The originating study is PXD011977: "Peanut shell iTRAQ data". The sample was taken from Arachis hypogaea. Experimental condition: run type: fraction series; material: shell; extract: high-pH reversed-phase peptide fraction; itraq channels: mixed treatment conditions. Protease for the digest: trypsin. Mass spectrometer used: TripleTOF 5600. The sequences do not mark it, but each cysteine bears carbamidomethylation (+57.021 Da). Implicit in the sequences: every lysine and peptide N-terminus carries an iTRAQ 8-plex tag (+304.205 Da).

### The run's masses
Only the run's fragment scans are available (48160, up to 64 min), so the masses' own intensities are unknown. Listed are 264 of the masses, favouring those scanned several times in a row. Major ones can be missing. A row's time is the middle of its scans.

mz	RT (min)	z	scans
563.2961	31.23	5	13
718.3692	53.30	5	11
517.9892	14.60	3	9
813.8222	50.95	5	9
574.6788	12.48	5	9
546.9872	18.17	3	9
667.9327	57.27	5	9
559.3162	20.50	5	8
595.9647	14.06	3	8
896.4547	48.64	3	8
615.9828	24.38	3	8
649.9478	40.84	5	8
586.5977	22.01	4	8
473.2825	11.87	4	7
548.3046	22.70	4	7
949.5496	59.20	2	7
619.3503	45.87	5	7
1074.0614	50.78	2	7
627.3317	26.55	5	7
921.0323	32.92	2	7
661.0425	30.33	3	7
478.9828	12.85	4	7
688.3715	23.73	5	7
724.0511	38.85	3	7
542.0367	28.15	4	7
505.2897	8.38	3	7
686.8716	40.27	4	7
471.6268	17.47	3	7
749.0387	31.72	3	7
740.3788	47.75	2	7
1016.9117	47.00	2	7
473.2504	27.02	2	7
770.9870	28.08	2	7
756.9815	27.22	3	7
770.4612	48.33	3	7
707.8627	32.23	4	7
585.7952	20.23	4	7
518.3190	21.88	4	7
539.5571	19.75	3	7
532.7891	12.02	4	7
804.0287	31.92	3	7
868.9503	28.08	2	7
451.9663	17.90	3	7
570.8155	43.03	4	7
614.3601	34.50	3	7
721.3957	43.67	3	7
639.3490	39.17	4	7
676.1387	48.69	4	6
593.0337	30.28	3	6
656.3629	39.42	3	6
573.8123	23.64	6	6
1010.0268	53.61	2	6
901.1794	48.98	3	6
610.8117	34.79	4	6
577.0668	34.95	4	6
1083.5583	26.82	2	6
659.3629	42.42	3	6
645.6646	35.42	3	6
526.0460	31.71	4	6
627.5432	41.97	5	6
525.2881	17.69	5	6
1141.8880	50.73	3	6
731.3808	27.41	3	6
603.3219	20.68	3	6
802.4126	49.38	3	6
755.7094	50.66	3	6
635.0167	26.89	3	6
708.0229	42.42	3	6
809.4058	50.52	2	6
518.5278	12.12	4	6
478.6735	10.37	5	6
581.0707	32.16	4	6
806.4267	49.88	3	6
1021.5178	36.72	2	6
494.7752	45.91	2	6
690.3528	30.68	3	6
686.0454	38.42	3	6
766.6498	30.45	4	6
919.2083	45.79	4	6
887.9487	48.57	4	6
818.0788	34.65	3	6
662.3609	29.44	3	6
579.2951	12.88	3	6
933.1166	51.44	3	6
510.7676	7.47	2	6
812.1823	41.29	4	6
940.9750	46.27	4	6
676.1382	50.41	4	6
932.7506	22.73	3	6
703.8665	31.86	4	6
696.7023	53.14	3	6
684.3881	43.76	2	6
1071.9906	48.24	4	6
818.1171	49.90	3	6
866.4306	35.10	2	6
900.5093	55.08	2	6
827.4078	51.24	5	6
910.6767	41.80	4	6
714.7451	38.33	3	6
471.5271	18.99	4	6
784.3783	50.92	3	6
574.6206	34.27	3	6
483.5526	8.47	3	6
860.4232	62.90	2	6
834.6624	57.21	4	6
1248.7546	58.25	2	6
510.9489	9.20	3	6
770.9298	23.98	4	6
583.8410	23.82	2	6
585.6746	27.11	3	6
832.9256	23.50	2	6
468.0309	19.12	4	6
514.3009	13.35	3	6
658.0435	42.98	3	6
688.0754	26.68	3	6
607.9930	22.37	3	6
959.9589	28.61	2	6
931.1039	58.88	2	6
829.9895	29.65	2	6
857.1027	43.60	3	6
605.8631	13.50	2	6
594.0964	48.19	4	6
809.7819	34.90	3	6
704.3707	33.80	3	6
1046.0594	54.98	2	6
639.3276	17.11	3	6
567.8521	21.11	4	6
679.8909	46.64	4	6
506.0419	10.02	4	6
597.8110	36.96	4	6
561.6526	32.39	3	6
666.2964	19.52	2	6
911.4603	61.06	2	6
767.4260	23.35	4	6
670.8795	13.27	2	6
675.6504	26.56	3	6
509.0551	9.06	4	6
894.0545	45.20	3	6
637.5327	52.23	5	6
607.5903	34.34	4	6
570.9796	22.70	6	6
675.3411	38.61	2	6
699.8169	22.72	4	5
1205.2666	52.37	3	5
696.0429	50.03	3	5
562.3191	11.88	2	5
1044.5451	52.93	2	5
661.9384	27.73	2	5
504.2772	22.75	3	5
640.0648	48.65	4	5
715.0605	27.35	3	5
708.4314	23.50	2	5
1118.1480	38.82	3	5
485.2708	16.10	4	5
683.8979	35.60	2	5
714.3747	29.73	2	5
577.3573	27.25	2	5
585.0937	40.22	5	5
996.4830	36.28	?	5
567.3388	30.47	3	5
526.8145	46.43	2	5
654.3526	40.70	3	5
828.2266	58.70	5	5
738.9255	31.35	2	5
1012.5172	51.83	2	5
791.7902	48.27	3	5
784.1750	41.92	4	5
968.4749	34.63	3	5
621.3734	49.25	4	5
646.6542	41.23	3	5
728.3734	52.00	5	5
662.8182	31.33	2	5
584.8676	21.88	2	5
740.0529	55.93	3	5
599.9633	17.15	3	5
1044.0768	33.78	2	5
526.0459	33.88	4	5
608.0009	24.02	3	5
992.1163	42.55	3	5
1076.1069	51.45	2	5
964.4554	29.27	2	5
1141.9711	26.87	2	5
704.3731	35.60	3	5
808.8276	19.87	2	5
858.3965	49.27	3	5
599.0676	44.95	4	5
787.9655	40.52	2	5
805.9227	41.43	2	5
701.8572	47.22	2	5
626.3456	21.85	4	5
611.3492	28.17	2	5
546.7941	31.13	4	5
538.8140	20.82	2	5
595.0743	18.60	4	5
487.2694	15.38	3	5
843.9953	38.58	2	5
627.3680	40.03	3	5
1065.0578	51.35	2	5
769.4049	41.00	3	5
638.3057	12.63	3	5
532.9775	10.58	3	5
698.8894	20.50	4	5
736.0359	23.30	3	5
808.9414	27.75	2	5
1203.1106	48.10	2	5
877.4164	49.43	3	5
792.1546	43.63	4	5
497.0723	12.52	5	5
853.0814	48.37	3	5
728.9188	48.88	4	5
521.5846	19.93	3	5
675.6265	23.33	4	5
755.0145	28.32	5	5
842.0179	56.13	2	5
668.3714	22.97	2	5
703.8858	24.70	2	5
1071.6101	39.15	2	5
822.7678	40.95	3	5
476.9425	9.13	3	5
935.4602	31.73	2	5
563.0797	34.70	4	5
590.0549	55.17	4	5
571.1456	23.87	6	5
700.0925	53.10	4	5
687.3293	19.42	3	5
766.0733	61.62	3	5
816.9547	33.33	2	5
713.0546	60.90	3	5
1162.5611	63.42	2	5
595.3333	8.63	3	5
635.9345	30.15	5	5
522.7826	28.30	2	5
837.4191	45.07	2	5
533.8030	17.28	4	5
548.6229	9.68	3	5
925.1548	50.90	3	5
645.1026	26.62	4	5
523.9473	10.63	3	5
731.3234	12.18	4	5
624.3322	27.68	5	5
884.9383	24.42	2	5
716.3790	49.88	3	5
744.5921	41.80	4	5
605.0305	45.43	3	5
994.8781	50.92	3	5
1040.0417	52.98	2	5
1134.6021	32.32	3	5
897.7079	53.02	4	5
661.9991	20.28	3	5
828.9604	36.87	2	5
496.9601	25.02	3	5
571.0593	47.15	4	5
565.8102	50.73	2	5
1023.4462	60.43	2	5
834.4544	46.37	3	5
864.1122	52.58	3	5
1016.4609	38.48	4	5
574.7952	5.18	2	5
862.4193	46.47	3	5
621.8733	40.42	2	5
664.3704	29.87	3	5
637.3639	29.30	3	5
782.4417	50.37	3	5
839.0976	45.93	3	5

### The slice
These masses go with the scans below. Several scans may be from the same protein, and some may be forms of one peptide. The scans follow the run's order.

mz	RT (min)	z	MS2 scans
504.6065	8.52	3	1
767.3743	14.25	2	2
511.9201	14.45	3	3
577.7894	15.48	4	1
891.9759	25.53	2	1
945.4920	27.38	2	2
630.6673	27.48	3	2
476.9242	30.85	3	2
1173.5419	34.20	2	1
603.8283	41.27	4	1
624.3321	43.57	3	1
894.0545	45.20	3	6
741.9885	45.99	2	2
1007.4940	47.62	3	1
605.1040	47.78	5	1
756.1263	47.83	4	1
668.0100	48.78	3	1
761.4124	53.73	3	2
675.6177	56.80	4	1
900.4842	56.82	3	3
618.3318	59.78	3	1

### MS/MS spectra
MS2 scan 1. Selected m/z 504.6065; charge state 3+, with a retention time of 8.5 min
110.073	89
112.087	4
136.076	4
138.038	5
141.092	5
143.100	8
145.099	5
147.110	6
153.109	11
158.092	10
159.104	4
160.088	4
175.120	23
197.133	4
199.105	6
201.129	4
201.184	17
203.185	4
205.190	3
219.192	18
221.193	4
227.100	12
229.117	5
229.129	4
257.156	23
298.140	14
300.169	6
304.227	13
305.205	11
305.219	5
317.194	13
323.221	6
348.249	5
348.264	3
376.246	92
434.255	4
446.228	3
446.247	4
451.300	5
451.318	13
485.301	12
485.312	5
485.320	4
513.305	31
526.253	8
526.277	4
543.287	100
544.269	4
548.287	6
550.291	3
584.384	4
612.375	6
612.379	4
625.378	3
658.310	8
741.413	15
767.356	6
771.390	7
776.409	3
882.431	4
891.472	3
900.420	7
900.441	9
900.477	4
Peak identities: 175.120 -> y1 +R; 317.194 -> y3 +AA; 446.228 -> y4 +E; 543.287 -> y5 +P; 658.310 -> y6 +D; 771.390 -> y7 +I; 900.441 -> y8 +E; 376.246 -> b1 +A; 513.305 -> b2 +H; 257.156 -> b2++; 612.379 -> b3 +V; 741.413 -> b4 +E; 158.092 -> y1-NH3; 229.129 -> y2-NH3; 300.169 -> y3-NH3; 526.253 -> y5-NH3; 882.431 -> y8-H2O; 348.249 -> a1; 485.312 -> a2; 584.384 -> a3; 199.105 -> int PE-CO; 227.100 -> int PE; 229.117 -> int VE; 298.140 -> int PEA; 110.073 -> imm(H); 112.087 -> imm(R-NH3)
Putative peptide: AHVEIDPEAAR
Match probability: 0.99
From: 65-kDa microtubule-associated protein (Ahy_B07g088720, A0A444YF82)

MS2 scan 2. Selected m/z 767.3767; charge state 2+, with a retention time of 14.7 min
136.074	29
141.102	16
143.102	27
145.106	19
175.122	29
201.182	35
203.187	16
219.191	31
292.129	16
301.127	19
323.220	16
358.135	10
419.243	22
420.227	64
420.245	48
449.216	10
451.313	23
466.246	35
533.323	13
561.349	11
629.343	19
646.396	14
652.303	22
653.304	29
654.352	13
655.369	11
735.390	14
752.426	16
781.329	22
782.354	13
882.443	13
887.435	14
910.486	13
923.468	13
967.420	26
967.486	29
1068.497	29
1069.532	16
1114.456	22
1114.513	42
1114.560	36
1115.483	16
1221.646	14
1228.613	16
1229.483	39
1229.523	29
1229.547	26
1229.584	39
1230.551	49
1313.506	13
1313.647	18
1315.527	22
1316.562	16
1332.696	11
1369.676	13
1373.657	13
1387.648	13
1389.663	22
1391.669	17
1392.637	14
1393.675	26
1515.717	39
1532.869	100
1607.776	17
Peak identities: 175.122 -> y1 +R; 466.246 -> y3 +YQ; 652.303 -> y5 +GE; 1114.513 -> y9; 420.245 -> b1 +D; 654.352 -> b3 +FS; 882.443 -> b5 +VE; 1068.497 -> b7 +GE; 449.216 -> y3-NH3; 735.390 -> b4-H2O; 136.074 -> imm(Y)
Putative peptide: DFSVEGEYQR
Match probability: 0.95
From: Uncharacterized protein (Ahy_A03g013991, A0A445DWN4)

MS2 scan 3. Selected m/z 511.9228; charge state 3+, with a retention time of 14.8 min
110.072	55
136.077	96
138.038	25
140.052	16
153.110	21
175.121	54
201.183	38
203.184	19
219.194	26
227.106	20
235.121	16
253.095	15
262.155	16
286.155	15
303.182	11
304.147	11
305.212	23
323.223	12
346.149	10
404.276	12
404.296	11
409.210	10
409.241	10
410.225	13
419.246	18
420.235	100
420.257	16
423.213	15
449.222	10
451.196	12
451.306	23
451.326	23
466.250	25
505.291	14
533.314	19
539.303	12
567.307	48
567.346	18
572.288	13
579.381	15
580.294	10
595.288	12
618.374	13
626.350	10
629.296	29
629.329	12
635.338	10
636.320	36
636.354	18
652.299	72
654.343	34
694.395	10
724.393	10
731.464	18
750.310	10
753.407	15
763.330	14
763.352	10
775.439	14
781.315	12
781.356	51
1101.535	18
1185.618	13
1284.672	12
The same neutral mass as scan 2, at another charge and at about the same time. Shared peaks include scan 2's b1, b3, y1 and y5.
Peak identities: 175.121 -> y1 +R; 303.182 -> y2 +Q; 595.288 -> y4 +EY; 652.299 -> y5 +G; 781.356 -> y6 +E; 420.235 -> b1 +D; 567.307 -> b2 +F; 654.343 -> b3 +S; 753.407 -> b4 +V; 286.155 -> y2-NH3; 449.222 -> y3-NH3; 763.330 -> y6-H2O; 636.320 -> b3-H2O; 539.303 -> a2; 626.350 -> a3; 136.077 -> imm(Y); 305.212 -> tag ion
Putative peptide: DFSVEGEYQR
Match probability: 0.90
From: Uncharacterized protein (Ahy_A03g013991, A0A445DWN4)

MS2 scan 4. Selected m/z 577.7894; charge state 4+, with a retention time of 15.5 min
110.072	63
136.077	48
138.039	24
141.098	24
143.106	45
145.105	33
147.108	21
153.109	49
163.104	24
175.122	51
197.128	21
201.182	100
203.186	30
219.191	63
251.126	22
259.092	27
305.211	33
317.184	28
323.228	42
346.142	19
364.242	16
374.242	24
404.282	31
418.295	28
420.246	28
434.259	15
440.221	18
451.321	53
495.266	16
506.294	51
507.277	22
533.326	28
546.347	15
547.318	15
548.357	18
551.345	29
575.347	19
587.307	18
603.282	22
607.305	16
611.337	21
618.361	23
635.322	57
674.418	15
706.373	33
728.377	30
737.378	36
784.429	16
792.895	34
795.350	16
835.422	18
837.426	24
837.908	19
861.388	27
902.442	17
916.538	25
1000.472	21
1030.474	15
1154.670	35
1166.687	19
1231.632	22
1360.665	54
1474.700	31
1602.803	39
Peak identities: 175.122 -> y1 +R; 861.388 -> y6; 1231.632 -> y9 +TLR; 1360.665 -> y10 +E; 737.378 -> y11++ +I; 1602.803 -> y12 +E; 837.426 -> y13++ +A; 506.294 -> b2 +SN; 635.322 -> b3 +E; 706.373 -> b4 +A; 835.422 -> b5 +E; 1000.472 -> y7-NH3; 607.305 -> y9-H2O++; 728.377 -> y11-H2O++; 792.895 -> y12-H2O++; 110.072 -> imm(H); 136.077 -> imm(Y)
Putative peptide: SNEAEIETLREEYHQR
Match probability: 0.99
From: TATA element modulatory factor 1 TATA binding domain-containing protein (Ahy_A07g037330, A0A445CIF7)

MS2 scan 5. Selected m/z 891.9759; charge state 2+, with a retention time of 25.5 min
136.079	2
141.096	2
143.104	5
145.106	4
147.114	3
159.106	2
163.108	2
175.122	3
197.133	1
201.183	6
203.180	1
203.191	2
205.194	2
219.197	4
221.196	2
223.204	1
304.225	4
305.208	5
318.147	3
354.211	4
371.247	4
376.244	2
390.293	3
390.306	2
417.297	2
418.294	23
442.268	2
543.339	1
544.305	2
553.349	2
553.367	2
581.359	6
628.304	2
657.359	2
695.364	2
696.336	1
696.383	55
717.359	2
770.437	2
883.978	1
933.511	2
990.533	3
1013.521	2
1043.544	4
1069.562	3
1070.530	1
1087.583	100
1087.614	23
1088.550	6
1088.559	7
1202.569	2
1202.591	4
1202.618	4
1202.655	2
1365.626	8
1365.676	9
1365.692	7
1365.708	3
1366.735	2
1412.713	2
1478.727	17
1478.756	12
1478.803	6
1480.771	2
Peak identities: 175.122 -> y1 +R; 371.247 -> y3 +PV; 442.268 -> y4 +A; 657.359 -> y6 +NT; 770.437 -> y7 +L; 933.511 -> y8 +Y; 990.533 -> y9 +G; 1087.583 -> y10 +P; 544.305 -> y10++; 1202.618 -> y11 +D; 1365.676 -> y12 +Y; 418.294 -> b1 +L; 581.359 -> b2 +Y; 696.383 -> b3 +D; 1013.521 -> b6 +PGY; 1412.713 -> b10; 354.211 -> y3-NH3; 1069.562 -> y10-H2O; 390.306 -> a1; 553.367 -> a2
Putative peptide: LYDPGYLNTAPVR
Match probability: 0.99
From: Citrate synthase (Ahy_A07g031372, A0A445C3L9)

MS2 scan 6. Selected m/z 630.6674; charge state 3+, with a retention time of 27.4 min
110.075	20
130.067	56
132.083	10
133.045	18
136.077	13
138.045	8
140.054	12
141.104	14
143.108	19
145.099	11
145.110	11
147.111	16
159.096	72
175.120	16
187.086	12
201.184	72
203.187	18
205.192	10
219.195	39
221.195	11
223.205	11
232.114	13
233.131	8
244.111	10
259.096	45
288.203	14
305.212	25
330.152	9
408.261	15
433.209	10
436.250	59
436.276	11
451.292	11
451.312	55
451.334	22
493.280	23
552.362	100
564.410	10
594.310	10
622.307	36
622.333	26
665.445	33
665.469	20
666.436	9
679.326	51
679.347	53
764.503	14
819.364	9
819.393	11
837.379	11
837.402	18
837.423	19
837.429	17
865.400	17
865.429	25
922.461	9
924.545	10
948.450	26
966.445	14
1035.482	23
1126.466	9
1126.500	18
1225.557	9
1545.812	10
Peak identities: 451.312 -> y1 +K; 552.362 -> y2 +T; 665.445 -> y3 +I; 764.503 -> y4 +V; 924.545 -> y5 +C; 436.250 -> b1 +M; 493.280 -> b2 +G; 622.307 -> b3 +E; 679.347 -> b4 +G; 865.429 -> b5 +W; 966.445 -> b6 +T; 1126.500 -> b7 +C; 1225.557 -> b8 +V; 948.450 -> b6-H2O; 408.261 -> a1; 594.310 -> a3; 837.423 -> a5; 305.212 -> tag ion
Putative peptide: MGEGWTCVITK
Match probability: 0.99
From: Uncharacterized protein (Ahy_Scaffold1g107437, A0A444WVW5)

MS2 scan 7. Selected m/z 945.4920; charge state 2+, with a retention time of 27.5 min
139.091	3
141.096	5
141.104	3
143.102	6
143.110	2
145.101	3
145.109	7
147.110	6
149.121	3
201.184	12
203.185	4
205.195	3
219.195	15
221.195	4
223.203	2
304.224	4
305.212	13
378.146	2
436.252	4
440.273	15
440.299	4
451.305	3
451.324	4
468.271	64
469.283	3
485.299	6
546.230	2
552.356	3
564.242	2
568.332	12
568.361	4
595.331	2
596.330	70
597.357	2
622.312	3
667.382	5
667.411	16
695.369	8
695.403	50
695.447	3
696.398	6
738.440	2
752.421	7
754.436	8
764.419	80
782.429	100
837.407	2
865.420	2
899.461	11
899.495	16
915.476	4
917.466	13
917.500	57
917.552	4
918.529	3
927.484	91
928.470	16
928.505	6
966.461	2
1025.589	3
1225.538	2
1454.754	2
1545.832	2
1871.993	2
Same neutral mass as scan 6, at another charge and at about the same time. Recurring here: scan 6's b1, b3, b5, b6, b8 and y2.
Peak identities: 451.324 -> y1 +K; 552.356 -> y2 +T; 1025.589 -> y6; 1454.754 -> y10; 436.252 -> b1 +M; 622.312 -> b3 +GE; 865.420 -> b5 +GW; 966.461 -> b6 +T; 1225.538 -> b8 +CV; 305.212 -> tag ion
Putative peptide: MGEGWTCVITK
Match probability: 0.90
From: Uncharacterized protein (Ahy_Scaffold1g107437, A0A444WVW5)

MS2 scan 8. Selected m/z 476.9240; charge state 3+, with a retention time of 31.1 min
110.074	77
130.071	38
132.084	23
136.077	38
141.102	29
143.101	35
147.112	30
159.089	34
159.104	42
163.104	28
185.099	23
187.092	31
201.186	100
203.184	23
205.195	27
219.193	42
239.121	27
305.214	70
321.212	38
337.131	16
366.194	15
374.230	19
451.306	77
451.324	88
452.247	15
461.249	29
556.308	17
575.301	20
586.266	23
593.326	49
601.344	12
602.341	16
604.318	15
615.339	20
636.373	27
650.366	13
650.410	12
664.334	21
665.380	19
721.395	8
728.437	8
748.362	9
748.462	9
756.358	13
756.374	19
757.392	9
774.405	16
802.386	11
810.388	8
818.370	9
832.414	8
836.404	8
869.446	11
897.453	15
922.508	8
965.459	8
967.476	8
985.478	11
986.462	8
Peak identities: no assignments
Putative peptide: unassigned

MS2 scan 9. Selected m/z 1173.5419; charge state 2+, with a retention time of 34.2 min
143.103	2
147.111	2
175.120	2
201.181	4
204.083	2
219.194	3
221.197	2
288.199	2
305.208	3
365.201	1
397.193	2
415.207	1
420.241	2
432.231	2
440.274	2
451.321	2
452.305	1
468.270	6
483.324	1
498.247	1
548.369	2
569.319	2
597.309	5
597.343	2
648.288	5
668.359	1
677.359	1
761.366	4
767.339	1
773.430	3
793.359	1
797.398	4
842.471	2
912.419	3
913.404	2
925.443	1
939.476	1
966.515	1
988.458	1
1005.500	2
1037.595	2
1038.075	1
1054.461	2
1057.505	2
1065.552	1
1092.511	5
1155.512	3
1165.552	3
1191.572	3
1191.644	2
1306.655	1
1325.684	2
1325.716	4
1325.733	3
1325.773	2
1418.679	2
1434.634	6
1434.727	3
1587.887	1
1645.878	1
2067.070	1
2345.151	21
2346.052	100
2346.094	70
Peak identities: 175.120 -> y1 +R; 648.288 -> y5; 761.366 -> y6 +L; 1005.500 -> y8 +ML; 1306.655 -> y11 +DVS; 468.270 -> b1 +Y; 597.309 -> b2 +E; 668.359 -> b3 +A; 797.398 -> b4 +E; 912.419 -> b5 +D; 1155.512 -> b7 +QD; 988.458 -> y8-NH3; 440.274 -> a1; 569.319 -> a2; 2346.094 -> p
Putative peptide: YEAEDQDVSMLLSEQER
Match probability: 0.90
From: Eukaryotic translation initiation factor 3 subunit B (Ahy_B10g104643, A0A444X619)

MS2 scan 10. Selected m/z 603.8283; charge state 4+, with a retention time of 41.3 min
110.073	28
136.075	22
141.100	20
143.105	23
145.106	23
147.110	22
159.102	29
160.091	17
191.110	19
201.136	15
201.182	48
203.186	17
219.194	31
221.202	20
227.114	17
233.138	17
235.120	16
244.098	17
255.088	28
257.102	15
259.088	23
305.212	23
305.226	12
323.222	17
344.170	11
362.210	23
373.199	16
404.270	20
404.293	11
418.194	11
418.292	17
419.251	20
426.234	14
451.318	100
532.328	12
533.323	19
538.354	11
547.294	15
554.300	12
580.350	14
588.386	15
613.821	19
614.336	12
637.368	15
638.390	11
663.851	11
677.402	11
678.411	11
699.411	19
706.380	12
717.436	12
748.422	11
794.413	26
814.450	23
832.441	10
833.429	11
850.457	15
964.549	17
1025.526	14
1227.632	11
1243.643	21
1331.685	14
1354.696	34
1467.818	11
Peak identities: 451.318 -> y1 +K; 588.386 -> y2 +H; 832.441 -> y4 +DE; 362.210 -> b3++ +RFD; 426.234 -> b4++ +Q; 964.549 -> b5 +L; 613.821 -> b7++ +FD; 1354.696 -> b8 +Q; 1467.818 -> b9 +I; 699.411 -> y3-H2O; 814.450 -> y4-H2O; 706.380 -> b3-NH3; 110.073 -> imm(H); 305.212 -> tag ion
Putative peptide: RFDQLFDQILDEHK
Match probability: 0.99
From: Uncharacterized protein (Ahy_A03g013991, A0A445DWN4)

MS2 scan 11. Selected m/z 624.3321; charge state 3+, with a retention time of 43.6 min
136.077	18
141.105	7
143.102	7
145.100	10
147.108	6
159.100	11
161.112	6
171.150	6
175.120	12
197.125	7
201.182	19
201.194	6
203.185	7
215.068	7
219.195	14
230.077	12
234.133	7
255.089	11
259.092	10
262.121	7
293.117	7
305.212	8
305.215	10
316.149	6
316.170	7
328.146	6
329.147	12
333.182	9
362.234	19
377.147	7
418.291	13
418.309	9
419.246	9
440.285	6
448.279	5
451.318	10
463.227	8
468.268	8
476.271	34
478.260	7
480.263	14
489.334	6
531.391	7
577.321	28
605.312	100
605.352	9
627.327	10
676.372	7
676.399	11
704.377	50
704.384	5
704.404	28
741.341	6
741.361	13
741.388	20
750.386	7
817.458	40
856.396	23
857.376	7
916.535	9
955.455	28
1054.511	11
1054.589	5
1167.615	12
Peak identities: 175.120 -> y1 +R; 333.182 -> y3 +TG; 480.263 -> y4 +F; 627.327 -> y5 +F; 741.361 -> y6 +N; 856.396 -> y7 +D; 955.455 -> y8 +V; 1054.511 -> y9 +V; 1167.615 -> y10 +I; 362.234 -> b1 +G; 476.271 -> b2 +N; 605.312 -> b3 +E; 704.384 -> b4 +V; 817.458 -> b5 +I; 916.535 -> b6 +V; 463.227 -> y4-NH3; 448.279 -> a2; 577.321 -> a3; 230.077 -> int DN; 329.147 -> int VDN; 305.212 -> tag ion
Putative peptide: GNEVIVVDNFFTGR
Match probability: 0.99
From: UDP-glucuronic acid decarboxylase 1 (Ahy_A02g008074, A0A445EDP9)

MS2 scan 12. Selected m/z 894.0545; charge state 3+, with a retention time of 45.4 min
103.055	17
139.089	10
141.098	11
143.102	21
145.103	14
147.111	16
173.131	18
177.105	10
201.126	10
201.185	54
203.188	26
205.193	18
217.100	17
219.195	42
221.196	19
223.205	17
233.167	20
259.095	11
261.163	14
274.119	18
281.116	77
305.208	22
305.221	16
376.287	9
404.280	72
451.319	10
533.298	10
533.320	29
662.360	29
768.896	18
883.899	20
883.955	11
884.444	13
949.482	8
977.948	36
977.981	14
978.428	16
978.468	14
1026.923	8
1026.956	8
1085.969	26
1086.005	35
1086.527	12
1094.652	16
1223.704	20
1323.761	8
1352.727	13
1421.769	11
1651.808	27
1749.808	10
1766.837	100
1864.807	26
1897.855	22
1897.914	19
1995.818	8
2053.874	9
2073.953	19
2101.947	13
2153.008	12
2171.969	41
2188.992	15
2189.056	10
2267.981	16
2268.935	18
Peak identities: no assignments
Putative peptide: unassigned

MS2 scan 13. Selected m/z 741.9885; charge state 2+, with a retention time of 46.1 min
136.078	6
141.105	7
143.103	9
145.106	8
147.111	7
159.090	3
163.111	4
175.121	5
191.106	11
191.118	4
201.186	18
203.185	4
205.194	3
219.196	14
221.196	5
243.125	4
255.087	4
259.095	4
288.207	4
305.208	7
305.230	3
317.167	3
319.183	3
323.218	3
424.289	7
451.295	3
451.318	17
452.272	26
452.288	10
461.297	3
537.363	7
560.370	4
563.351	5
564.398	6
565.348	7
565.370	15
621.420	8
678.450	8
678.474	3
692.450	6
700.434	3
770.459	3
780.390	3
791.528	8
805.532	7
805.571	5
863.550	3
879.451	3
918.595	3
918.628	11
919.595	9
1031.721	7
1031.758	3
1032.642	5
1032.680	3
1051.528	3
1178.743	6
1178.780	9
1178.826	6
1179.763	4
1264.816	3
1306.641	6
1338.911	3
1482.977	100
Peak identities: 451.318 -> y1 +K; 564.398 -> y2 +L; 621.420 -> y3 +G; 692.450 -> y4 +A; 805.532 -> y5 +L; 918.628 -> y6 +I; 1031.721 -> y7 +I; 452.288 -> b1 +F; 565.370 -> b2 +I; 678.450 -> b3 +I; 791.528 -> b4 +L; 919.595 -> b6 +AG; 1032.680 -> b7 +L; 424.289 -> a1; 537.363 -> a2
Putative peptide: FIILAGLK
Match probability: 0.99
From: Eukaryotic translation initiation factor 3 subunit B (Ahy_B10g104643, A0A444X619)

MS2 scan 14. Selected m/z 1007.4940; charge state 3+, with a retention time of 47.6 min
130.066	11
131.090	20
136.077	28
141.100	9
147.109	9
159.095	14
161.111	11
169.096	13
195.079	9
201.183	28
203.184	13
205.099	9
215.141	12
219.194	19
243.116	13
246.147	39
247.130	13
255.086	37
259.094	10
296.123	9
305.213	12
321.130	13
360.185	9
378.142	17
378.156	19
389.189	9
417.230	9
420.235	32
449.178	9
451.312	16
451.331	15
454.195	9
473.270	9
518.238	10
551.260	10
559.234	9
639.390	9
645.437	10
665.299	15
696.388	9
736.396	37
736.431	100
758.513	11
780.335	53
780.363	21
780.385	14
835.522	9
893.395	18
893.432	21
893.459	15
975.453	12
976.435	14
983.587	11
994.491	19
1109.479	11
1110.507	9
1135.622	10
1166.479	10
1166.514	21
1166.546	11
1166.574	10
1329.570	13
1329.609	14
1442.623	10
Peak identities: 451.312 -> y1 +K; 639.390 -> y3 +GM; 736.431 -> y4 +P; 1135.622 -> y7 +NWV; 420.235 -> b1 +D; 780.363 -> b4 +MND; 893.432 -> b5 +I; 994.491 -> b6 +T; 136.077 -> imm(Y); 305.213 -> tag ion
Putative peptide: DMNDITNGYLETTINWVPGMK
Match probability: 0.90
From: Glycosyltransferase (Ahy_A06g030587, A0A445CWT8)

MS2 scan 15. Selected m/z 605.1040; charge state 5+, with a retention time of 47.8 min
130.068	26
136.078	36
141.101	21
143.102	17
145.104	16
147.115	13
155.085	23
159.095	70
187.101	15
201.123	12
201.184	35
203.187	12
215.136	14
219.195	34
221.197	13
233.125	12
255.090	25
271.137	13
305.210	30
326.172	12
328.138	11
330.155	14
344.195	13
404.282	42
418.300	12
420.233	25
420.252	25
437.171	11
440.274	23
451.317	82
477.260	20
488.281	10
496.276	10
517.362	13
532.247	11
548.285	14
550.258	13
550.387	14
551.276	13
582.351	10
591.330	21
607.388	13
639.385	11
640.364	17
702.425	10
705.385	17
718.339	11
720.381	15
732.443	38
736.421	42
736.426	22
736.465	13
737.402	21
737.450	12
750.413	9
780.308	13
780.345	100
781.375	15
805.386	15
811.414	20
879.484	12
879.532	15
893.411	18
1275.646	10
Against scan 14, the neutral mass is about 1.02 Da heavier. Shared peaks include scan 14's b1, b4, b5, y1, y3 and y4.
Peak identities: 451.317 -> y1 +K; 582.351 -> y2 +M; 639.385 -> y3 +G; 736.426 -> y4 +P; 420.233 -> b1 +D; 551.276 -> b2 +M; 780.345 -> b4 +ND; 893.411 -> b5 +I; 136.078 -> imm(Y); 305.210 -> tag ion
Putative peptide: DMNDITN(deam)GYLETTINWVPGMK
Match probability: 0.60
Close rivals: DMNDITNGYLETTINWVPGMK at M+1 (0.20); DMNDITNGYLETTIN(deam)WVPGMK (0.10)
The extra dalton could be deamidation or an isotope peak.
From: Glycosyltransferase (Ahy_A06g030587, A0A445CWT8)

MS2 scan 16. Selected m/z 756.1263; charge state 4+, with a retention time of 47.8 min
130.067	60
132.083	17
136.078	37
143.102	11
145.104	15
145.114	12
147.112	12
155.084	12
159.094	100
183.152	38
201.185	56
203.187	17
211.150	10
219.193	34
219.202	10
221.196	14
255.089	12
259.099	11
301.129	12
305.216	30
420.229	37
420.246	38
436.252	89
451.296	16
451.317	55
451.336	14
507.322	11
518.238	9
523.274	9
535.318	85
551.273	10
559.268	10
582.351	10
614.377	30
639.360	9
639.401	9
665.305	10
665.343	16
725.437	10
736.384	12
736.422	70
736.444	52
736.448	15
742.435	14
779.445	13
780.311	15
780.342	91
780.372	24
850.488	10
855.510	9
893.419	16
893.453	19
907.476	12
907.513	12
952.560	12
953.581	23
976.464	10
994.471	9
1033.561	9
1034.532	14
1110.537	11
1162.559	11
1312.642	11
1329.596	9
Compared with scan 14, the neutral mass is about 1.02 Da heavier. Shared peaks include that scan's b1, b5, b6, y1 and y4.
Peak identities: 451.317 -> y1 +K; 582.351 -> y2 +M; 639.360 -> y3 +G; 736.422 -> y4 +P; 420.246 -> b1 +D; 551.273 -> b2 +M; 665.305 -> b3 +N; 780.342 -> b4 +D; 893.419 -> b5 +I; 994.471 -> b6 +T; 1329.596 -> b9 +N(deam)GY; 976.464 -> b6-H2O; 523.274 -> a2; 136.078 -> imm(Y); 159.094 -> imm(W)
Putative peptide: DMNDITN(deam)GYLETTINWVPGMK
Match probability: 0.65
Close rivals: DMNDITNGYLETTIN(deam)WVPGMK (0.10); DMNDITNGYLETTINWVPGMK at M+1 (0.05)
From: Glycosyltransferase (Ahy_A06g030587, A0A445CWT8), if the peptide is right

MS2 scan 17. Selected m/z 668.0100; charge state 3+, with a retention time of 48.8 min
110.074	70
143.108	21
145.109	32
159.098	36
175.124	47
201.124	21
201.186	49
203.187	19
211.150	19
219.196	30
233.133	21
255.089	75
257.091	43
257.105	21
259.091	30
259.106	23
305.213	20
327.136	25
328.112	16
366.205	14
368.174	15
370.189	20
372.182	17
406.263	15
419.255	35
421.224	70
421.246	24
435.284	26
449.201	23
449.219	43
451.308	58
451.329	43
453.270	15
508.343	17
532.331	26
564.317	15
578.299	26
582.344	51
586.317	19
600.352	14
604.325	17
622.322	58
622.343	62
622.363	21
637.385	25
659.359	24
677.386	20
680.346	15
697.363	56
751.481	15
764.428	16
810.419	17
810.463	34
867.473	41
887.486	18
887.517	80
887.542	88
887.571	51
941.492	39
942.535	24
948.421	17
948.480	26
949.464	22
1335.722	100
Peak identities: 582.344 -> y4; 697.363 -> y5 +N(deam); 810.463 -> y6 +L; 941.492 -> y7 +M; 406.263 -> b1 +T; 622.343 -> b3 +TD; 948.480 -> b6 +PND; 680.346 -> y5-NH3; 604.325 -> b3-H2O; 305.213 -> tag ion
Putative peptide: TTDPNDIMLN(deam)FFLR
Match probability: 0.45
Close rivals: TTDPNDIMLN(deam)FFIR (0.45)
Mass alone cannot separate the I and L versions.
From: Glycosyltransferase (Ahy_A06g030587, A0A445CWT8)

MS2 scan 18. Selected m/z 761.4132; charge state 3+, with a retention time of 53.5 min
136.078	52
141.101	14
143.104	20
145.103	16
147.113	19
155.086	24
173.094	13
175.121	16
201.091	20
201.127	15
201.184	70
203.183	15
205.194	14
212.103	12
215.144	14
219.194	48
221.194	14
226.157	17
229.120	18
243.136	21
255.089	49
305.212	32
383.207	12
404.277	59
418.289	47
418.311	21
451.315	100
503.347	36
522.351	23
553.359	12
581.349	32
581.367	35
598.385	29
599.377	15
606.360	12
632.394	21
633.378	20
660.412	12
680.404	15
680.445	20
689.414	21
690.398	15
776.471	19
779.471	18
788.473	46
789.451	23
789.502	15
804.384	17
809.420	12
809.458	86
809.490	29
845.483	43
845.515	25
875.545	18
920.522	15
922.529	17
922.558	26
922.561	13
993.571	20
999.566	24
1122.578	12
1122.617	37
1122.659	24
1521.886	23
Peak identities: 451.315 -> y1 +K; 226.157 -> y1++; 522.351 -> y2 +A; 779.471 -> y4 +EQ; 418.289 -> b1 +L; 581.367 -> b2 +Y; 809.458 -> b4 +VE; 922.558 -> b5 +I; 993.571 -> b6 +A; 1122.617 -> b7 +E; 633.378 -> y3-NH3; 553.359 -> a2; 136.078 -> imm(Y); 305.212 -> tag ion
Putative peptide: LYVEIAEFYAEQAK
Match probability: 0.99
From: a variant or close relative of Glabrous enhancer-binding protein-like DBD domain-containing protein (DS421_19g655390, A0A6B9VAF6)

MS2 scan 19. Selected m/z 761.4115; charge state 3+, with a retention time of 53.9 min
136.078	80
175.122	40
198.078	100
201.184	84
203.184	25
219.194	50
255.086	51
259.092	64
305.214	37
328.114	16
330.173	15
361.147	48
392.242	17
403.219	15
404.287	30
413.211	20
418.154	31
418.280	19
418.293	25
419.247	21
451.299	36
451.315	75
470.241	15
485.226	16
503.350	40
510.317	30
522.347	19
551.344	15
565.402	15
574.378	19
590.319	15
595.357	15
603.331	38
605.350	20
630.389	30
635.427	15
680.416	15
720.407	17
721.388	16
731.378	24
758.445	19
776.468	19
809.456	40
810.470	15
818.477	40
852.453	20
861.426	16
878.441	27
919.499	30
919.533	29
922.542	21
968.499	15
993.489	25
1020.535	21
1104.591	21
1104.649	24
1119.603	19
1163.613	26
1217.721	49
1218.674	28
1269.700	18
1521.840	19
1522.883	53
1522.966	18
The same precursor as scan 18 and at about the same time. Recurring here: that scan's b1, b4, b5, y1 and y2.
Peak identities: 451.315 -> y1 +K; 522.347 -> y2 +A; 418.293 -> b1 +L; 680.416 -> b3 +YV; 809.456 -> b4 +E; 922.542 -> b5 +I; 1269.700 -> b8 +AEF; 1104.591 -> b7-H2O; 136.078 -> imm(Y)
Putative peptide: LYVEIAEFYAEQAK
Match probability: 0.99
From: a variant or close relative of Glabrous enhancer-binding protein-like DBD domain-containing protein (DS421_19g655390, A0A6B9VAF6)

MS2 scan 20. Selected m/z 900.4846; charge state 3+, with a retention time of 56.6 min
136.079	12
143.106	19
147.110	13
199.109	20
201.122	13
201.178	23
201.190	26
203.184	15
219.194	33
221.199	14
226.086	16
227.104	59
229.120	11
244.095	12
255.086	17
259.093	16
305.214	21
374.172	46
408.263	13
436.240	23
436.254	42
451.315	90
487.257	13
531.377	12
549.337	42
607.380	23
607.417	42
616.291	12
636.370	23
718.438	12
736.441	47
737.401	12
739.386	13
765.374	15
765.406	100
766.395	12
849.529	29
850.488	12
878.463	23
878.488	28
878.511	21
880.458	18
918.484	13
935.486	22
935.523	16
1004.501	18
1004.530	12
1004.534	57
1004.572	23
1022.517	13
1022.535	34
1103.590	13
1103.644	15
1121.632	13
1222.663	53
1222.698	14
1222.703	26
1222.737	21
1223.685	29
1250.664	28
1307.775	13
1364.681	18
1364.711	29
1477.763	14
Peak identities: 451.315 -> y1 +K; 607.417 -> y3 +GV; 736.441 -> y4 +E; 849.529 -> y5 +I; 1222.698 -> y8 +PEF; 436.254 -> b1 +M; 549.337 -> b2 +L; 636.370 -> b3 +S; 765.406 -> b4 +E; 878.488 -> b5 +I; 935.523 -> b6 +G; 1022.535 -> b7 +S; 1121.632 -> b8 +V; 1250.664 -> b9 +E; 1364.711 -> b10 +N; 1477.763 -> b11 +I; 718.438 -> y4-H2O; 1004.534 -> b7-H2O; 1103.590 -> b8-H2O; 408.263 -> a1; 1222.663 -> a9; 199.109 -> int PE-CO; 201.122 -> int LS; 227.104 -> int PE; 229.120 -> int VE; 244.095 -> int EN; 374.172 -> int PEF; 487.257 -> int IPEF; 305.214 -> tag ion
Putative peptide: MLSEIGSVENIPEFIEGVK
Match probability: 0.99
From: Citrate synthase (Ahy_A07g031372, A0A445C3L9)

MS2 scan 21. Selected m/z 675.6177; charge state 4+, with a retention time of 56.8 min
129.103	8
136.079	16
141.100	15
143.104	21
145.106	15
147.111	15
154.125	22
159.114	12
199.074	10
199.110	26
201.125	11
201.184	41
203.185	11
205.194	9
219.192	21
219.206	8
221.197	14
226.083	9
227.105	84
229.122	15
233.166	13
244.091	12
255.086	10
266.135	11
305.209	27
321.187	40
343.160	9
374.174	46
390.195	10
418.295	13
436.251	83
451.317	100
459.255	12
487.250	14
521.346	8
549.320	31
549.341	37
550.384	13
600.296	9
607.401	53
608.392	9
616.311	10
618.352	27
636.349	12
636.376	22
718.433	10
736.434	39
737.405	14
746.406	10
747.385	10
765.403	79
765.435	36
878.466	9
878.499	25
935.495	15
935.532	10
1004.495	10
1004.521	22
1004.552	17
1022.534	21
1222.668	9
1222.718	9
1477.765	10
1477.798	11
The same neutral mass as scan 20, in a different charge state and at about the same time. The peaks in common include scan 20's b2, b3, b4, b5, b6, b7, y1 and y8.
Peak identities: 451.317 -> y1 +K; 550.384 -> y2 +V; 607.401 -> y3 +G; 1222.718 -> y8; 436.251 -> b1 +M; 549.341 -> b2 +L; 636.376 -> b3 +S; 765.403 -> b4 +E; 878.499 -> b5 +I; 935.532 -> b6 +G; 1022.534 -> b7 +S; 1477.798 -> b11; 718.433 -> y4-H2O; 618.352 -> b3-H2O; 1004.552 -> b7-H2O; 521.346 -> a2; 343.160 -> int VEN; 374.174 -> int PEF
Putative peptide: MLSEIGSVENIPEFIEGVK
Match probability: 0.99
From: Citrate synthase (Ahy_A07g031372, A0A445C3L9)

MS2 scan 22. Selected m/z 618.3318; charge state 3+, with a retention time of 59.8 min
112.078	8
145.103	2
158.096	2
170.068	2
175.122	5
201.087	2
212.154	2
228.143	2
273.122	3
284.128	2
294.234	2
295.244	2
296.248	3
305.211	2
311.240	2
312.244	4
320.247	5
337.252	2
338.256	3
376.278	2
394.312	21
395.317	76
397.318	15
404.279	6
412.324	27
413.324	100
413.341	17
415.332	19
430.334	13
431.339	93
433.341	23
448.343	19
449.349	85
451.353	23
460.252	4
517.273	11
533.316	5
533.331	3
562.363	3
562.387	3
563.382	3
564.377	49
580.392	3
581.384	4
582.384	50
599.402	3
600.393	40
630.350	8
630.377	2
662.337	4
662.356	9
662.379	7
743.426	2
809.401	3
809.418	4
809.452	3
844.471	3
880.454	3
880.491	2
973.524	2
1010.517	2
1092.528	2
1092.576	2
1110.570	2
Peak identities: 175.122 -> y1 +R; 460.252 -> y4 +GLD; 517.273 -> y5 +G; 630.350 -> y6 +I; 973.524 -> y9 +ETL; 404.279 -> b1 +V; 533.331 -> b2 +E; 662.356 -> b3 +E; 1110.570 -> b7; 273.122 -> y2-NH3; 305.211 -> tag ion
Putative peptide: VEEFAETLIGGLDR
Match probability: 0.90
From: PsbP C-terminal domain-containing protein (Ahy_A08g037788, A0A445BRS7)

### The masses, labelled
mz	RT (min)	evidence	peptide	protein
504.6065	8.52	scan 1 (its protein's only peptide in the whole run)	AHVEIDPEAAR	65-kDa microtubule-associated protein (A0A444YF82) (rests on one peptide)
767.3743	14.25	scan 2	DFSVEGEYQR	Uncharacterized protein (A0A445DWN4)
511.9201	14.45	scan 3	DFSVEGEYQR	Uncharacterized protein (A0A445DWN4)
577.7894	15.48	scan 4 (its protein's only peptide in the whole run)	SNEAEIETLREEYHQR	TATA element modulatory factor 1 TATA binding domain-containing protein (A0A445CIF7) (rests on one peptide)
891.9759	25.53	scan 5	LYDPGYLNTAPVR	Citrate synthase (A0A445C3L9)
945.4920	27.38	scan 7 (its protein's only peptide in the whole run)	MGEGWTCVITK	Uncharacterized protein (A0A444WVW5) (rests on one peptide)
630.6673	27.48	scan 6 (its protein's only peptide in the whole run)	MGEGWTCVITK	Uncharacterized protein (A0A444WVW5) (rests on one peptide)
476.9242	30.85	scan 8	no label	-
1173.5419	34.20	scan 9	YEAEDQDVSMLLSEQER	Eukaryotic translation initiation factor 3 subunit B (A0A444X619)
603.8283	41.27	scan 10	RFDQLFDQILDEHK	Uncharacterized protein (A0A445DWN4)
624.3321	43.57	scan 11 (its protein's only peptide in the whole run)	GNEVIVVDNFFTGR	UDP-glucuronic acid decarboxylase 1 (A0A445EDP9) (rests on one peptide)
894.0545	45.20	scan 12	no label	-
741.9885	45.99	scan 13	FIILAGLK	Eukaryotic translation initiation factor 3 subunit B (A0A444X619)
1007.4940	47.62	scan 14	DMNDITNGYLETTINWVPGMK	Glycosyltransferase (A0A445CWT8)
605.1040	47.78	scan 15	DMNDITN(deam)GYLETTINWVPGMK (uncertain)	Glycosyltransferase (A0A445CWT8)
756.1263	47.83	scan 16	DMNDITN(deam)GYLETTINWVPGMK (uncertain)	Glycosyltransferase (A0A445CWT8), if the peptide is right
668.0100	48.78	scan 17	TTDPNDIMLN(deam)FFLR (I or L uncertain)	Glycosyltransferase (A0A445CWT8)
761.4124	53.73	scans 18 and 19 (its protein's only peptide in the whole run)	LYVEIAEFYAEQAK	a variant or close relative of Glabrous enhancer-binding protein-like DBD domain-containing protein (A0A6B9VAF6) (rests on one peptide)
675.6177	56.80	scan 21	MLSEIGSVENIPEFIEGVK	Citrate synthase (A0A445C3L9)
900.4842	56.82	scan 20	MLSEIGSVENIPEFIEGVK	Citrate synthase (A0A445C3L9)
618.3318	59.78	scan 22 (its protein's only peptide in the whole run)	VEEFAETLIGGLDR	PsbP C-terminal domain-containing protein (A0A445BRS7) (rests on one peptide)

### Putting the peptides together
- Scans 2, 3 and 10: 2 peptides of Uncharacterized protein (Ahy_A03g013991, A0A445DWN4). These scans cover residues 327-336 and 381-394 of its 637 residues.
- Scans 5, 20 and 21: 2 peptides of Citrate synthase (Ahy_A07g031372, A0A445C3L9). These scans cover residues 94-106 and 377-395 of its 554 residues.
- Scans 9 and 13: 2 peptides of Eukaryotic translation initiation factor 3 subunit B (Ahy_B10g104643, A0A444X619). These scans cover residues 527-534 and 635-651 of its 717 residues.
- Scans 14, 15 and 17: 2 peptides of Glycosyltransferase (Ahy_A06g030587, A0A445CWT8). These scans cover residues 176-196 and 209-222 of its 490 residues. Scan 16 may belong here too.